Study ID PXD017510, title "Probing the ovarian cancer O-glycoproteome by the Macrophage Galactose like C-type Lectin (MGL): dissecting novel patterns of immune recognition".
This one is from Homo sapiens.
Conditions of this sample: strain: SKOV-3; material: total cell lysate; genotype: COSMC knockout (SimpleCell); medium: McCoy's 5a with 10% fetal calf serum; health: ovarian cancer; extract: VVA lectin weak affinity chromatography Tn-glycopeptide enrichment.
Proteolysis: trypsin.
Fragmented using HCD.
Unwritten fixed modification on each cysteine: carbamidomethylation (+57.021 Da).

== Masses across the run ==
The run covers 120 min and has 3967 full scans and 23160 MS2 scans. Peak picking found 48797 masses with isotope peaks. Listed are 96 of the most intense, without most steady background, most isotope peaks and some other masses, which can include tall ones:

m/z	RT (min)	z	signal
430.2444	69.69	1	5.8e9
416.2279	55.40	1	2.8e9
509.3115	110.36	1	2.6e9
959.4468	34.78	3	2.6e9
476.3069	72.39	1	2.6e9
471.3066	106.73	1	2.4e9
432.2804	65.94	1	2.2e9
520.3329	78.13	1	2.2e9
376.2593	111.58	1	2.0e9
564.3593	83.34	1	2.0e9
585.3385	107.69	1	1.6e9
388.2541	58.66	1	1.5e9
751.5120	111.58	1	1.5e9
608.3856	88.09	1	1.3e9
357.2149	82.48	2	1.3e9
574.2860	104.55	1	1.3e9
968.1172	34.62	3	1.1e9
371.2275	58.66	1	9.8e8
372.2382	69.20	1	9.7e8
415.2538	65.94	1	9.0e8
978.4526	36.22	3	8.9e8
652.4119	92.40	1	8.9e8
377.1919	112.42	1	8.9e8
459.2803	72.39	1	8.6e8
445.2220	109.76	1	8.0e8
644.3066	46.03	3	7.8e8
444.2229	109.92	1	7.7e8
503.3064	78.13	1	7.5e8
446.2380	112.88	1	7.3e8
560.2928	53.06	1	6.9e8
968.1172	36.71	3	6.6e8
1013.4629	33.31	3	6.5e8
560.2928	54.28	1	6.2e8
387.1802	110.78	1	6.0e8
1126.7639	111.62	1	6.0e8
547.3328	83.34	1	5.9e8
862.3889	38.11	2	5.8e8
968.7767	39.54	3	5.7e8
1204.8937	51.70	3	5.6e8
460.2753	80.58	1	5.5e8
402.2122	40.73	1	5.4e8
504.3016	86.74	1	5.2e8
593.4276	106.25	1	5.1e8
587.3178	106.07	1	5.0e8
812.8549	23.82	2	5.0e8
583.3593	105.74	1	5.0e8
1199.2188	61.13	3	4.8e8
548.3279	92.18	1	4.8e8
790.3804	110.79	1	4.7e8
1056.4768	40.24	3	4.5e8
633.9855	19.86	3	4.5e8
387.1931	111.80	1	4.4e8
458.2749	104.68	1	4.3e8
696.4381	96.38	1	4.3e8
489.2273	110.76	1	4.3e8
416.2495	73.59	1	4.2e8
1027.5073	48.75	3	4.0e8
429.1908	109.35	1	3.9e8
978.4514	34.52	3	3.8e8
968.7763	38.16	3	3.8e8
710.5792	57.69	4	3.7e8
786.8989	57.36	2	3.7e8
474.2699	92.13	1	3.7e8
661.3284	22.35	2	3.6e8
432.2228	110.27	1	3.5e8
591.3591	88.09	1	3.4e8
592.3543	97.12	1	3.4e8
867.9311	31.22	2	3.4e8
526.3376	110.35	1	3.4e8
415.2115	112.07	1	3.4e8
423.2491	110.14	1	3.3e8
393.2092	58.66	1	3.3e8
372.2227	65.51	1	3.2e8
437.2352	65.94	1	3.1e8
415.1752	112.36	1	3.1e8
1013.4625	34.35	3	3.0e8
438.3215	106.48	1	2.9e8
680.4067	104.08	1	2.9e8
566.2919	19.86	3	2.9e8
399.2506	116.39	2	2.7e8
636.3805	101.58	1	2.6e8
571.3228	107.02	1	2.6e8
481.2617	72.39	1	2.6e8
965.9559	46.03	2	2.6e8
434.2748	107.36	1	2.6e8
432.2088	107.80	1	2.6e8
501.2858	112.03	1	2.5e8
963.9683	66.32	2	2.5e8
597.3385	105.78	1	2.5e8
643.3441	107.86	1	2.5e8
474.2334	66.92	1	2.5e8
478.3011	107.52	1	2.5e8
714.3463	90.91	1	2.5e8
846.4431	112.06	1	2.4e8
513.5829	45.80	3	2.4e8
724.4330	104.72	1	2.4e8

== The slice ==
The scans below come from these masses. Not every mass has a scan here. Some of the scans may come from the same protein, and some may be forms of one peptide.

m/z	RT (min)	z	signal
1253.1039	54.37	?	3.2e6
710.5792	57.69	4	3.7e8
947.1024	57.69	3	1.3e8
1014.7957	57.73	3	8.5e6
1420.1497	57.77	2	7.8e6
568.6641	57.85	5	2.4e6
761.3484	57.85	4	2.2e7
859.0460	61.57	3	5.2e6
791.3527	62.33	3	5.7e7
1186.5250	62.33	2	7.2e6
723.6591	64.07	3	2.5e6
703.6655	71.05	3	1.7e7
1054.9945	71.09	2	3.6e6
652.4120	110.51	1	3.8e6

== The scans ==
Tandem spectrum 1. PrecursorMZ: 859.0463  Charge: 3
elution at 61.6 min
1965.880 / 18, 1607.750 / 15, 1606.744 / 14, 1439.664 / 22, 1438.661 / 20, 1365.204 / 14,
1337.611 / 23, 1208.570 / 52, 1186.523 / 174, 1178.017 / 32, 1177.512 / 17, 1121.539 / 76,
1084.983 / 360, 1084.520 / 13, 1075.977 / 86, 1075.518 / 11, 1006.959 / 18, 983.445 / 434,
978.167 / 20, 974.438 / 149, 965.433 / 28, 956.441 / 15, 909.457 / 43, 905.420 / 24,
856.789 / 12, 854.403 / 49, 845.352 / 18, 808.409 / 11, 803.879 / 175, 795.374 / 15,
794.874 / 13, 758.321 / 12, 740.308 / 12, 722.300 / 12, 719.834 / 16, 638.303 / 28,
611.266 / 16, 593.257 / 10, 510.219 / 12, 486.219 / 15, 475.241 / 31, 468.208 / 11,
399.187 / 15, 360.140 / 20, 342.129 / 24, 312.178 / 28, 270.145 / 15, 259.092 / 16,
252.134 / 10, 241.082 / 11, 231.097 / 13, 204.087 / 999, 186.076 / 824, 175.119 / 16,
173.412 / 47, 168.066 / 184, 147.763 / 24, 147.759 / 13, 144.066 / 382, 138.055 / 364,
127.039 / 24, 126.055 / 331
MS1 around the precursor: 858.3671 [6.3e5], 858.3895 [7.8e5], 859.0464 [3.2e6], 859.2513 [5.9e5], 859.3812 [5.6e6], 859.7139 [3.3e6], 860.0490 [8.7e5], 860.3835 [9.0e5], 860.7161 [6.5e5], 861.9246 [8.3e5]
Proposed sequence: EETPATESPDTGLYYHR and O-linked sugar of composition HexNAc3 (+609.238 Da), position not fixed by the fragments, probability 0.90
From: Nucleobindin-1 (NUCB1, Q02818)
Annotation: 175.119 y1, 312.178 y2, 475.241 y3, 638.303 y4, 808.409 y6, 909.457 y7, 1121.539 y9, 1208.570 y10, 1337.611 y11, 1438.661 y12, 719.834 y12^2, 1606.744 y14, 803.879 y14^2, 854.403 y15^2, 259.092 b2, 360.140 b3, 758.321 b7, 845.352 b8, 794.874 y14-H2O^2, 241.082 b2-H2O, 342.129 b3-H2O, 510.219 b5-H2O, 611.266 b6-H2O, 740.308 b7-H2O, 231.097 a2, 138.055 HexNAc fragment oxonium, 144.066 HexNAc fragment oxonium, 168.066 HexNAc-2H2O oxonium, 186.076 HexNAc-H2O oxonium, 204.087 HexNAc oxonium, 983.445 Y0^2, 1084.983 Y1^2, 1965.880 Y0, 252.134 internal TPA-H2O, 270.145 internal TPA, 399.187 internal ETPA, 486.219 internal PATES, 795.374 y14-H2O^2 isotope, 1439.664 y12 isotope, 1607.750 y14 isotope

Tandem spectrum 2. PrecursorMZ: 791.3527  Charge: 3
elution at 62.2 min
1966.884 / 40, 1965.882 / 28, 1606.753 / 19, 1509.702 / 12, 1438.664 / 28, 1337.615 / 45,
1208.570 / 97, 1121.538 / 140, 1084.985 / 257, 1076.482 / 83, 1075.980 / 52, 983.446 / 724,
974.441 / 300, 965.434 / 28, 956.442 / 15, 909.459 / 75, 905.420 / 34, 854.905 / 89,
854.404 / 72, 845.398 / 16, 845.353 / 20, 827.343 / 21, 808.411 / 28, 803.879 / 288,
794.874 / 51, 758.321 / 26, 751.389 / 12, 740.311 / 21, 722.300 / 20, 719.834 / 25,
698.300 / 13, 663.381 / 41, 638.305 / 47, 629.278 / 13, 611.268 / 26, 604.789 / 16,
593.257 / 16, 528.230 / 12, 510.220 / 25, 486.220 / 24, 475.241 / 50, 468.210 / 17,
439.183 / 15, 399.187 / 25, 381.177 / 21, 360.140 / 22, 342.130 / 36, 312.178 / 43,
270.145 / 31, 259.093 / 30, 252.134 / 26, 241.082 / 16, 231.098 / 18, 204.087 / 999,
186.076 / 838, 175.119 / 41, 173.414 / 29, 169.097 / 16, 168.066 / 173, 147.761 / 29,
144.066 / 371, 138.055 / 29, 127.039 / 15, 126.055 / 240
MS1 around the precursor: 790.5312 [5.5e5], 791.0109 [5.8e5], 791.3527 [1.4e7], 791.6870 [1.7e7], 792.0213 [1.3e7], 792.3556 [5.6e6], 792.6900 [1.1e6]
Proposed sequence: no peptide assigned

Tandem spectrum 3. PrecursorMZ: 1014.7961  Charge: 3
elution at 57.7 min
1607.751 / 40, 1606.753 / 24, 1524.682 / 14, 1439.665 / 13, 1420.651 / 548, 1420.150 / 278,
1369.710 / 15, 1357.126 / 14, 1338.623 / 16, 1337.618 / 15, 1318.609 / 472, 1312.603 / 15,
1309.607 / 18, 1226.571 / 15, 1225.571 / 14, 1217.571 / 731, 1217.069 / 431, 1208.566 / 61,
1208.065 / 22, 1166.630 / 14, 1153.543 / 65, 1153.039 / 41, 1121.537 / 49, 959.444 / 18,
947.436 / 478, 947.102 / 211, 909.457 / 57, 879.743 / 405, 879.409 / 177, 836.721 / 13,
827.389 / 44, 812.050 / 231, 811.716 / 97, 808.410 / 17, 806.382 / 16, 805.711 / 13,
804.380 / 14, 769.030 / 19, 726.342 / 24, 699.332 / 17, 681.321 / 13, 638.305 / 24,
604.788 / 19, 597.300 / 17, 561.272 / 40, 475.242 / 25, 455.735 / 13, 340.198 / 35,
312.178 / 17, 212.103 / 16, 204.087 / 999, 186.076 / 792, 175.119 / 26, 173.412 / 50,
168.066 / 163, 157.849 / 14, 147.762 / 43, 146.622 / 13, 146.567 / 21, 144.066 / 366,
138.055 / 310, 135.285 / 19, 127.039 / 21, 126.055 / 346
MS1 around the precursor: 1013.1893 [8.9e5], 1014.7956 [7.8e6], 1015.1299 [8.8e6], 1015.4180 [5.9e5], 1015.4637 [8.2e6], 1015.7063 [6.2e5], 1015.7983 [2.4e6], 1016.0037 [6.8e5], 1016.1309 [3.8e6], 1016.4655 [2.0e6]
Proposed sequence: GAPNKEETPATESPDTGLYYHR and O-linked sugar of composition HexNAc3 (+609.238 Da), position not fixed by the fragments, probability 0.90
From: Nucleobindin-1 (NUCB1, Q02818)
Annotation: 175.119 y1, 312.178 y2, 475.242 y3, 638.305 y4, 808.410 y6, 909.457 y7, 1121.537 y9, 561.272 y9^2, 1208.566 y10, 604.788 y10^2, 1337.618 y11, 1606.753 y14, 1153.039 y20^2, 769.030 y20^3, 597.300 b6, 726.342 b7, 827.389 b8, 1225.571 b12, 1312.603 b13, 1524.682 b15, 1420.651 y12-H2O, 138.055 HexNAc fragment oxonium, 144.066 HexNAc fragment oxonium, 168.066 HexNAc-2H2O oxonium, 186.076 HexNAc-H2O oxonium, 204.087 HexNAc oxonium, 811.716 Y0^3, 879.409 Y1^3, 1217.069 Y0^2, 1318.609 Y1^2, 212.103 internal PN, 340.198 internal PNK, 699.332 internal PNKEET, 812.050 Y0^3 isotope, 879.743 Y1^3 isotope, 1153.543 y20^2 isotope, 1217.571 Y0^2 isotope, 1226.571 b12 isotope, 1338.623 y11 isotope, 1607.751 y14 isotope

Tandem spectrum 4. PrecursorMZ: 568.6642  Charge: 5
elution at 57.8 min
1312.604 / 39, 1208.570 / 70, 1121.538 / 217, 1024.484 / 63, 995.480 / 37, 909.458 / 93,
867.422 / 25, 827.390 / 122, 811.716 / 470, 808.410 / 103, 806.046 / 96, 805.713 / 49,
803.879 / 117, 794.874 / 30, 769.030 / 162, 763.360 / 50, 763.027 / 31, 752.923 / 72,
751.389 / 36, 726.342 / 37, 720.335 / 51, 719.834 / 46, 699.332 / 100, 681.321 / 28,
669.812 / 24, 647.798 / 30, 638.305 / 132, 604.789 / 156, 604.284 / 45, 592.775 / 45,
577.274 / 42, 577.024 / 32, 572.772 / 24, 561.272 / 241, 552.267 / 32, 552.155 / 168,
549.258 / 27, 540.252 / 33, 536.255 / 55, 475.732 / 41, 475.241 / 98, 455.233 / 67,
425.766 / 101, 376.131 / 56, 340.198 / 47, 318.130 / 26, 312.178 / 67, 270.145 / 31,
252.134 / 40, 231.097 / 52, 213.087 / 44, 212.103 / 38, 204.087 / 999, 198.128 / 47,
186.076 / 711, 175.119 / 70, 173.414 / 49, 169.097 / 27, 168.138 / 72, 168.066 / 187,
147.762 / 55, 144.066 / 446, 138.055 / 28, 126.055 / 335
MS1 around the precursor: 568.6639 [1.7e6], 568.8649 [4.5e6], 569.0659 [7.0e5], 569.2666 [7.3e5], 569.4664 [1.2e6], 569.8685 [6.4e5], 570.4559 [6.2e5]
Proposed sequence: GAPN(hexnac)KEET(hexnac)PATESPDTGLYYHR, probability 0.70; or another sequence or form, probability 0.30
From: Nucleobindin-1 (NUCB1, Q02818), if the peptide is right
Annotation: 175.119 y1, 312.178 y2, 475.241 y3, 638.305 y4, 751.389 y5, 808.410 y6, 270.145 y6^3, 909.458 y7, 455.233 y7^2, 1024.484 y8, 1121.538 y9, 561.272 y9^2, 1208.570 y10, 604.789 y10^2, 719.834 y12^2, 803.879 y14^2, 536.255 y14^3, 552.267 y9-H2O^2, 794.874 y14-H2O^2, 318.130 internal TES, 577.274 internal LYYH, 720.335 y12^2 isotope

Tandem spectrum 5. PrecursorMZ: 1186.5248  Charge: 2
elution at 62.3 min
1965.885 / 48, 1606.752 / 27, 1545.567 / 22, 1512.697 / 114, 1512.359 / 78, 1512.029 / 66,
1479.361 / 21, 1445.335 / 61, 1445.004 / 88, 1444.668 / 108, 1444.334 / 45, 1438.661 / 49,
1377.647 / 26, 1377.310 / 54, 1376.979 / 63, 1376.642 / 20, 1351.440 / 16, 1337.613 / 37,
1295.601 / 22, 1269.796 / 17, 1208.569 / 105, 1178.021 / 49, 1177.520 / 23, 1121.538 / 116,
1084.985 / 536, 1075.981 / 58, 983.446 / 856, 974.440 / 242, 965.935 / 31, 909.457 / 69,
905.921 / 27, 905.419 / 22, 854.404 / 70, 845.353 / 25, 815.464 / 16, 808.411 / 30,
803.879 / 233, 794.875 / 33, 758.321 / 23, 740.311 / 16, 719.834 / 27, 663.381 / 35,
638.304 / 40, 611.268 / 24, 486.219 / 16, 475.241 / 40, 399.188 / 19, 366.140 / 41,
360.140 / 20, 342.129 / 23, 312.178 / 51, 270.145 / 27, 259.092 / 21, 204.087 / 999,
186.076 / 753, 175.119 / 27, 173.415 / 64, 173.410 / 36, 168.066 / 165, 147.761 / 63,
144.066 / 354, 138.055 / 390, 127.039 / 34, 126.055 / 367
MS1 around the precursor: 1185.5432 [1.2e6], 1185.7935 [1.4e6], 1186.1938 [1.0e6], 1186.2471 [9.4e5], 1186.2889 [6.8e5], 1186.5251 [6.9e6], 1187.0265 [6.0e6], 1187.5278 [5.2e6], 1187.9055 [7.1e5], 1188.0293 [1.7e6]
Proposed sequence: unidentified

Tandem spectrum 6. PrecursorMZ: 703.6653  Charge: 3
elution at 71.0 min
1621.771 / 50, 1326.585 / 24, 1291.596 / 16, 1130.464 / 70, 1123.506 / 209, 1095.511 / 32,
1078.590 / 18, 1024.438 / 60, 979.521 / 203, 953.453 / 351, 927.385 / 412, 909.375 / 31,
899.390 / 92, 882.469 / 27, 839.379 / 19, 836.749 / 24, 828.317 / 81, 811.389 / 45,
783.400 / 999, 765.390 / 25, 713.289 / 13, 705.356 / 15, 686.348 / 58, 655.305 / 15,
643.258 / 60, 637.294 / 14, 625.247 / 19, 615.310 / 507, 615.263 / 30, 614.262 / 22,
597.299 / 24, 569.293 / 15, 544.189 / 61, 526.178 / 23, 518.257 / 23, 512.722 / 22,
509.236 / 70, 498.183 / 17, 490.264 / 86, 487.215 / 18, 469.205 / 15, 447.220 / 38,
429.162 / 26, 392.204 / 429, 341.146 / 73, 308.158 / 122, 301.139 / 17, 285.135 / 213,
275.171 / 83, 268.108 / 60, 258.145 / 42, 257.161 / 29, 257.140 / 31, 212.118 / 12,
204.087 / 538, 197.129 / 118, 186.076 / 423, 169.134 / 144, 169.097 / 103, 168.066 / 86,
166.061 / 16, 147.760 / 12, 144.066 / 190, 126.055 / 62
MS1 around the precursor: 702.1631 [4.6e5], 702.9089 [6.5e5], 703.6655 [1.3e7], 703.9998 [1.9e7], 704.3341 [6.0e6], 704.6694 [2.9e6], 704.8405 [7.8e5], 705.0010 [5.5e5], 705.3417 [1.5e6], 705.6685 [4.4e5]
Proposed sequence: not identified

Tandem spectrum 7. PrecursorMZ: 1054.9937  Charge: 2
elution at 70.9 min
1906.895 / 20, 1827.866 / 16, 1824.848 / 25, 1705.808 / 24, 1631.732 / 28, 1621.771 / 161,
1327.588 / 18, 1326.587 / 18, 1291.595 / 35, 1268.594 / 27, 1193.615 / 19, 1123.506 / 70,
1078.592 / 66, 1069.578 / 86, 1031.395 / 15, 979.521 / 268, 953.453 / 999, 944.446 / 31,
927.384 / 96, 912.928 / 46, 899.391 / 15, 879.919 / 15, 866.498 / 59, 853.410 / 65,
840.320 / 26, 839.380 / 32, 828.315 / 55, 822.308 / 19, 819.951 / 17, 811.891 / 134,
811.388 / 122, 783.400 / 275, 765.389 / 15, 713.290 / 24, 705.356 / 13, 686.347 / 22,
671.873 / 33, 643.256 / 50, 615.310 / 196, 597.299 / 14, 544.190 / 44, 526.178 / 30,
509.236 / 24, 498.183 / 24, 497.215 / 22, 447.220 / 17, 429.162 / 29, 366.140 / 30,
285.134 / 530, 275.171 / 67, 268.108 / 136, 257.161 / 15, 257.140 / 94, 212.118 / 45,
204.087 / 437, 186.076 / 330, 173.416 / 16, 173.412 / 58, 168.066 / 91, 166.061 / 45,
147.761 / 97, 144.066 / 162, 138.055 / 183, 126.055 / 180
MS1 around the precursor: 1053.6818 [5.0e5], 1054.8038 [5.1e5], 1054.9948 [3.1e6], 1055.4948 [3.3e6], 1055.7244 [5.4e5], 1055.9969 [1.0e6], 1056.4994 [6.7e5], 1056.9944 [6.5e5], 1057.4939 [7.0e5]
Proposed sequence: FHPDT(hexnac)DDVPVPAPAGDQK, probability 0.85; or another sequence or form, probability 0.15
From: Nucleobindin-1 (NUCB1, Q02818)
Annotation: 275.171 y2, 447.220 y4, 615.310 y6, 686.347 y7, 783.400 y8, 979.521 y10, 1078.592 y11, 1193.615 y12, 1824.848 y16, 912.928 y16^2, 285.134 b2, 497.215 b4, 1031.395 b7, 1326.587 b10, 257.161 y2-H2O, 597.299 y6-H2O, 765.389 y8-H2O, 257.140 a2, 509.236 internal PAPAGD, 1327.588 b10 isotope

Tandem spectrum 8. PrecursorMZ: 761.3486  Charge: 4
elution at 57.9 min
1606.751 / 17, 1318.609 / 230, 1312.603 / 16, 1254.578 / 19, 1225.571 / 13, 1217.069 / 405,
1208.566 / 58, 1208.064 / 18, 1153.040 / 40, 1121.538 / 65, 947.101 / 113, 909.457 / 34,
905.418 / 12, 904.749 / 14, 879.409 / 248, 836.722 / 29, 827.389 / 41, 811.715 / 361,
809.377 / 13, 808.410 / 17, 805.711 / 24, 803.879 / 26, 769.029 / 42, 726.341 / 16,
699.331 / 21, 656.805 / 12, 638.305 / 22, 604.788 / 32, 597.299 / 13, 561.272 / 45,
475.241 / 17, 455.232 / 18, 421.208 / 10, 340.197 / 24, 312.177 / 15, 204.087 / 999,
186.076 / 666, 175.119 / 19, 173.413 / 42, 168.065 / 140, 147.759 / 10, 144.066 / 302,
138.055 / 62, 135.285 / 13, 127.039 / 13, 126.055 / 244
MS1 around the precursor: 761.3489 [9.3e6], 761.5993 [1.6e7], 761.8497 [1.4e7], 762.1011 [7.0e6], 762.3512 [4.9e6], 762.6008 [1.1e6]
Proposed sequence: GAPNKEETPATESPDTGLYYHR with O-linked sugar of composition HexNAc3 (+609.238 Da); the site is not settled, probability 0.90
From: Nucleobindin-1 (NUCB1, Q02818)
Annotation: 175.119 y1, 312.177 y2, 475.241 y3, 638.305 y4, 808.410 y6, 909.457 y7, 455.232 y7^2, 1121.538 y9, 561.272 y9^2, 1208.566 y10, 604.788 y10^2, 1606.751 y14, 803.879 y14^2, 1153.040 y20^2, 769.029 y20^3, 597.299 b6, 726.341 b7, 827.389 b8, 1225.571 b12, 1312.603 b13, 656.805 b13^2, 809.377 b8-H2O, 138.055 HexNAc fragment oxonium, 144.066 HexNAc fragment oxonium, 168.065 HexNAc-2H2O oxonium, 186.076 HexNAc-H2O oxonium, 204.087 HexNAc oxonium, 811.715 Y0^3, 879.409 Y1^3, 1217.069 Y0^2, 1318.609 Y1^2, 340.197 internal PNK, 699.331 internal PNKEET

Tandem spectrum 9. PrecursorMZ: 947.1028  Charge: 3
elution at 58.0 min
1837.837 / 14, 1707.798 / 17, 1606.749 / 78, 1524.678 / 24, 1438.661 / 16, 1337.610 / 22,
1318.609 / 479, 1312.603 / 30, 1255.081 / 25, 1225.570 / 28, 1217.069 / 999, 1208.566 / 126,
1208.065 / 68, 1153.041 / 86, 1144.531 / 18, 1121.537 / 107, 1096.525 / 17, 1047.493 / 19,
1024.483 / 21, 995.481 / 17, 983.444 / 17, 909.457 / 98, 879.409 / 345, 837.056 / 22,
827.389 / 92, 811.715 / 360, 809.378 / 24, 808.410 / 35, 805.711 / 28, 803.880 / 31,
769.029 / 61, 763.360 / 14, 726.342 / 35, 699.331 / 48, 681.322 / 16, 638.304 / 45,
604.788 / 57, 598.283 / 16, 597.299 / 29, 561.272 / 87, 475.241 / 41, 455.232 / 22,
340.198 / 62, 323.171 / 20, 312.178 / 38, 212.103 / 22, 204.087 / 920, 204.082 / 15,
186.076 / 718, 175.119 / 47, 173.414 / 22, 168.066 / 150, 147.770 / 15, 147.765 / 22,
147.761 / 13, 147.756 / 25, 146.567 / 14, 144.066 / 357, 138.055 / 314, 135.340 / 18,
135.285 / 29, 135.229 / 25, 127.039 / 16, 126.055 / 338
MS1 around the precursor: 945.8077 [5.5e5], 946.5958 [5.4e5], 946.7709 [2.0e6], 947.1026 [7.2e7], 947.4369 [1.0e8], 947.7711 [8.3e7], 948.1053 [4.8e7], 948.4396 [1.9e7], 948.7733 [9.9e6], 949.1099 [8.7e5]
Proposed sequence: GAPNKEETPATESPDTGLYYHR + O-linked sugar of composition HexNAc2 (+406.159 Da) (site open), probability 0.90
From: Nucleobindin-1 (NUCB1, Q02818)
Annotation: 175.119 y1, 312.178 y2, 475.241 y3, 638.304 y4, 808.410 y6, 909.457 y7, 455.232 y7^2, 1024.483 y8, 1121.537 y9, 561.272 y9^2, 1208.566 y10, 604.788 y10^2, 1337.610 y11, 1438.661 y12, 1606.749 y14, 803.880 y14^2, 1707.798 y15, 983.444 y17^2, 1047.493 y18^2, 1153.041 y20^2, 769.029 y20^3, 597.299 b6, 726.342 b7, 827.389 b8, 995.481 b10, 1096.525 b11, 1225.570 b12, 1312.603 b13, 1524.678 b15, 1144.531 y20-NH3^2, 809.378 b8-H2O, 138.055 HexNAc fragment oxonium, 144.066 HexNAc fragment oxonium, 168.066 HexNAc-2H2O oxonium, 186.076 HexNAc-H2O oxonium, 204.087 HexNAc oxonium, 811.715 Y0^3, 879.409 Y1^3, 1217.069 Y0^2, 1318.609 Y1^2, 212.103 internal PN, 340.198 internal PNK, 598.283 internal PNKEE, 699.331 internal PNKEET

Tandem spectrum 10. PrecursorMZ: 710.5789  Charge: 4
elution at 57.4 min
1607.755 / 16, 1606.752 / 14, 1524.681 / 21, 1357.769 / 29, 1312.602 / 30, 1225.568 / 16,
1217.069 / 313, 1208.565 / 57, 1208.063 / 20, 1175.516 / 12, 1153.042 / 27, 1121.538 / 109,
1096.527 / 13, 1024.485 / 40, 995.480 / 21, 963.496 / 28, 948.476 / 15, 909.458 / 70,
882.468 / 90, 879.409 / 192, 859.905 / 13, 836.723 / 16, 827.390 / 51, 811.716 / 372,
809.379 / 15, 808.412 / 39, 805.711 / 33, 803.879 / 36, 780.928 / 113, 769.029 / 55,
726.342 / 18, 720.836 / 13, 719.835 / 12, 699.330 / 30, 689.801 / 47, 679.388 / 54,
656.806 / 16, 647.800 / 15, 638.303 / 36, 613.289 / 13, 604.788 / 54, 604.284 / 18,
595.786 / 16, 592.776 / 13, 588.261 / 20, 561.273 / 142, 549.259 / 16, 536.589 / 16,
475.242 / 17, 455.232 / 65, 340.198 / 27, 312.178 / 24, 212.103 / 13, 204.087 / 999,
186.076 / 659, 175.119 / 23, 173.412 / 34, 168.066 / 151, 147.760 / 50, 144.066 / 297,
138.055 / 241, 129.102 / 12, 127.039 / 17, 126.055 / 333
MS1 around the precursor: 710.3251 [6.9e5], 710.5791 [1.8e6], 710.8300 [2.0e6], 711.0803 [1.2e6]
Proposed sequence: GAPNKEETPATESPDTGLYYHR and O-linked sugar of composition HexNAc2 (+406.159 Da), position not fixed by the fragments, probability 0.90
From: Nucleobindin-1 (NUCB1, Q02818)
Annotation: 175.119 y1, 312.178 y2, 475.242 y3, 638.303 y4, 808.412 y6, 909.458 y7, 455.232 y7^2, 1024.485 y8, 1121.538 y9, 561.273 y9^2, 1208.565 y10, 604.788 y10^2, 719.835 y12^2, 1606.752 y14, 803.879 y14^2, 1153.042 y20^2, 769.029 y20^3, 726.342 b7, 827.390 b8, 995.480 b10, 1096.527 b11, 1225.568 b12, 613.289 b12^2, 1312.602 b13, 656.806 b13^2, 1524.681 b15, 595.786 y10-H2O^2, 809.379 b8-H2O, 604.284 b12-H2O^2, 647.800 b13-H2O^2, 138.055 HexNAc fragment oxonium, 144.066 HexNAc fragment oxonium, 168.066 HexNAc-2H2O oxonium, 186.076 HexNAc-H2O oxonium, 204.087 HexNAc oxonium, 811.716 Y0^3, 879.409 Y1^3, 1217.069 Y0^2, 212.103 internal PN, 340.198 internal PNK, 699.330 internal PNKEET, 1607.755 y14 isotope

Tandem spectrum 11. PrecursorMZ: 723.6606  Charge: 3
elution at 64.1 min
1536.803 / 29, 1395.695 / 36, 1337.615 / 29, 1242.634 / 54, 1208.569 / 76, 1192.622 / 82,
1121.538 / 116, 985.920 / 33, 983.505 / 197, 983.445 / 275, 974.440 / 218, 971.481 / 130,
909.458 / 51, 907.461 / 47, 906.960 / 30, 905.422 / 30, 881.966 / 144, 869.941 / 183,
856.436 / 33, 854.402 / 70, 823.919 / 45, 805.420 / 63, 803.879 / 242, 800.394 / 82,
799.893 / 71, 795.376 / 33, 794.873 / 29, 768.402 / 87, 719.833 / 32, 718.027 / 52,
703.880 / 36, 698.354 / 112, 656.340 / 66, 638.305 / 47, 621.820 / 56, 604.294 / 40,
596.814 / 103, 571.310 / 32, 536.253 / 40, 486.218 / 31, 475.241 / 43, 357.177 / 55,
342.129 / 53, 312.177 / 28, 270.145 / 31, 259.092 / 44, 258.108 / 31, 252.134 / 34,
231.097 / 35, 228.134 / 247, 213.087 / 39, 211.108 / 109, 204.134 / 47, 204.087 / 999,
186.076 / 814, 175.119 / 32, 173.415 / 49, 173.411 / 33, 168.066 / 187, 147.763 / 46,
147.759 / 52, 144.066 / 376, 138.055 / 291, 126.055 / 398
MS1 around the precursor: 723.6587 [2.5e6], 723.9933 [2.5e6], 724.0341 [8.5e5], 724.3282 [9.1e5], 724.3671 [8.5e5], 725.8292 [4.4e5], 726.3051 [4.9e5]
Proposed sequence: EETPATESPDTGLYYHR with O-linked sugar of composition HexNAc1 (+203.079 Da) (unlocalised), probability 0.90
From: Nucleobindin-1 (NUCB1, Q02818)
Annotation: 175.119 y1, 312.177 y2, 475.241 y3, 638.305 y4, 909.458 y7, 1121.538 y9, 1208.569 y10, 1337.615 y11, 719.833 y12^2, 803.879 y14^2, 536.253 y14^3, 854.402 y15^2, 259.092 b2, 794.873 y14-H2O^2, 342.129 b3-H2O, 231.097 a2, 138.055 HexNAc fragment oxonium, 144.066 HexNAc fragment oxonium, 168.066 HexNAc-2H2O oxonium, 186.076 HexNAc-H2O oxonium, 204.087 HexNAc oxonium, 983.445 Y0^2, 213.087 internal PD, 252.134 internal TPA-H2O, 270.145 internal TPA, 486.218 internal PATES, 795.376 y14-H2O^2 isotope

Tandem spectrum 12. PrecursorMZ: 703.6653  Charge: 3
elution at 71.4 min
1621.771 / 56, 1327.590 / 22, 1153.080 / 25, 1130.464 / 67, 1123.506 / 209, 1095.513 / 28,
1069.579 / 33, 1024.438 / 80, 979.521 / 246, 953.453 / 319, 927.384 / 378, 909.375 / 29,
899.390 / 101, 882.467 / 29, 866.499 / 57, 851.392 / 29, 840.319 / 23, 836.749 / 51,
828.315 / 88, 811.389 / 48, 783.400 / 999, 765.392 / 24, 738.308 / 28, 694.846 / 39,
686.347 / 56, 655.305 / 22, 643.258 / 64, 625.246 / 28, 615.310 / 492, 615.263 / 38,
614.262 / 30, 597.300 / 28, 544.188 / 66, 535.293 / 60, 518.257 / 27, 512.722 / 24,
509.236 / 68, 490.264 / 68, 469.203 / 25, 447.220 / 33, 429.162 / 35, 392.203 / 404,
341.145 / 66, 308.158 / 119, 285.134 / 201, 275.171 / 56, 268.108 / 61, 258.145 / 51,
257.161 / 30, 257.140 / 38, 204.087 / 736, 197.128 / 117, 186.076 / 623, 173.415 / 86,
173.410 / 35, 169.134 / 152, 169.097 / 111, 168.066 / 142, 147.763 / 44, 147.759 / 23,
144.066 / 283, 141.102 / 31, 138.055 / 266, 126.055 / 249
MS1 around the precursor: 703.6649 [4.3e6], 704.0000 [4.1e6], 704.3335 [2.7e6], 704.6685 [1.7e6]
Proposed sequence: FHPDT(O-HexNAc1)DDVPVPAPAGDQK, probability 0.90
From: Nucleobindin-1 (NUCB1, Q02818)
Annotation: 275.171 y2, 447.220 y4, 518.257 y5, 615.310 y6, 308.158 y6^2, 686.347 y7, 783.400 y8, 392.203 y8^2, 882.467 y9, 979.521 y10, 490.264 y10^2, 1621.771 y16, 811.389 y16^2, 285.134 b2, 828.315 b7, 927.384 b8, 1024.438 b9, 512.722 b9^2, 1123.506 b10, 257.161 y2-H2O, 258.145 y2-NH3, 597.300 y6-H2O, 765.392 y8-H2O, 909.375 b8-H2O, 257.140 a2, 899.390 a8, 1095.513 a10, 138.055 HexNAc fragment oxonium, 144.066 HexNAc fragment oxonium, 168.066 HexNAc-2H2O oxonium, 186.076 HexNAc-H2O oxonium, 204.087 HexNAc oxonium, 953.453 Y0^2, 141.102 internal PA-CO, 169.097 internal PA, 169.134 internal VP-CO, 197.128 internal VP, 341.145 internal PAGD, 429.162 internal PDTD, 469.203 internal PAGDQ, 509.236 internal PAPAGD, 544.188 internal PDTDD, 643.258 internal PDTDDV

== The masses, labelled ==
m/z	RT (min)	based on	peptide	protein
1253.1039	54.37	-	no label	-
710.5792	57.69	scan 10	GAPNKEETPATESPDTGLYYHR with O-linked sugar of composition HexNAc2 (+406.159 Da) (unlocalised)	NUCB1
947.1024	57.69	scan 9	GAPNKEETPATESPDTGLYYHR and O-linked sugar of composition HexNAc2 (+406.159 Da), position not fixed by the fragments	NUCB1
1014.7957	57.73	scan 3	GAPNKEETPATESPDTGLYYHR with O-linked sugar of composition HexNAc3 (+609.238 Da) (unlocalised)	NUCB1
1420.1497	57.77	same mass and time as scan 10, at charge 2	GAPNKEETPATESPDTGLYYHR and O-linked sugar of composition HexNAc2 (+406.159 Da), position not fixed by the fragments	NUCB1
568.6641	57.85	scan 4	GAPN(hexnac)KEET(hexnac)PATESPDTGLYYHR (uncertain)	NUCB1, if the peptide is right
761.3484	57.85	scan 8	GAPNKEETPATESPDTGLYYHR and O-linked sugar of composition HexNAc3 (+609.238 Da), position not fixed by the fragments	NUCB1
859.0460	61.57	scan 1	EETPATESPDTGLYYHR with O-linked sugar of composition HexNAc3 (+609.238 Da); the site is not settled	NUCB1
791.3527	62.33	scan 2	no label	-
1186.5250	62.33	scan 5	no label	-
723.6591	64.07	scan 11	EETPATESPDTGLYYHR, carrying O-linked sugar of composition HexNAc1 (+203.079 Da) at an undetermined site	NUCB1
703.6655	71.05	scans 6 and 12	FHPDT(O-HexNAc1)DDVPVPAPAGDQK	NUCB1
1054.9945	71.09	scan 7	FHPDT(hexnac)DDVPVPAPAGDQK	NUCB1
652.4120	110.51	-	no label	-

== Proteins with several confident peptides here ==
- Scans 1, 3, 7, 8, 9, 10, 11 and 12: 3 peptides of Nucleobindin-1 (NUCB1, Q02818). These scans cover residues 32-53 and 422-439 of its 461 residues. Scan 4 may belong here too.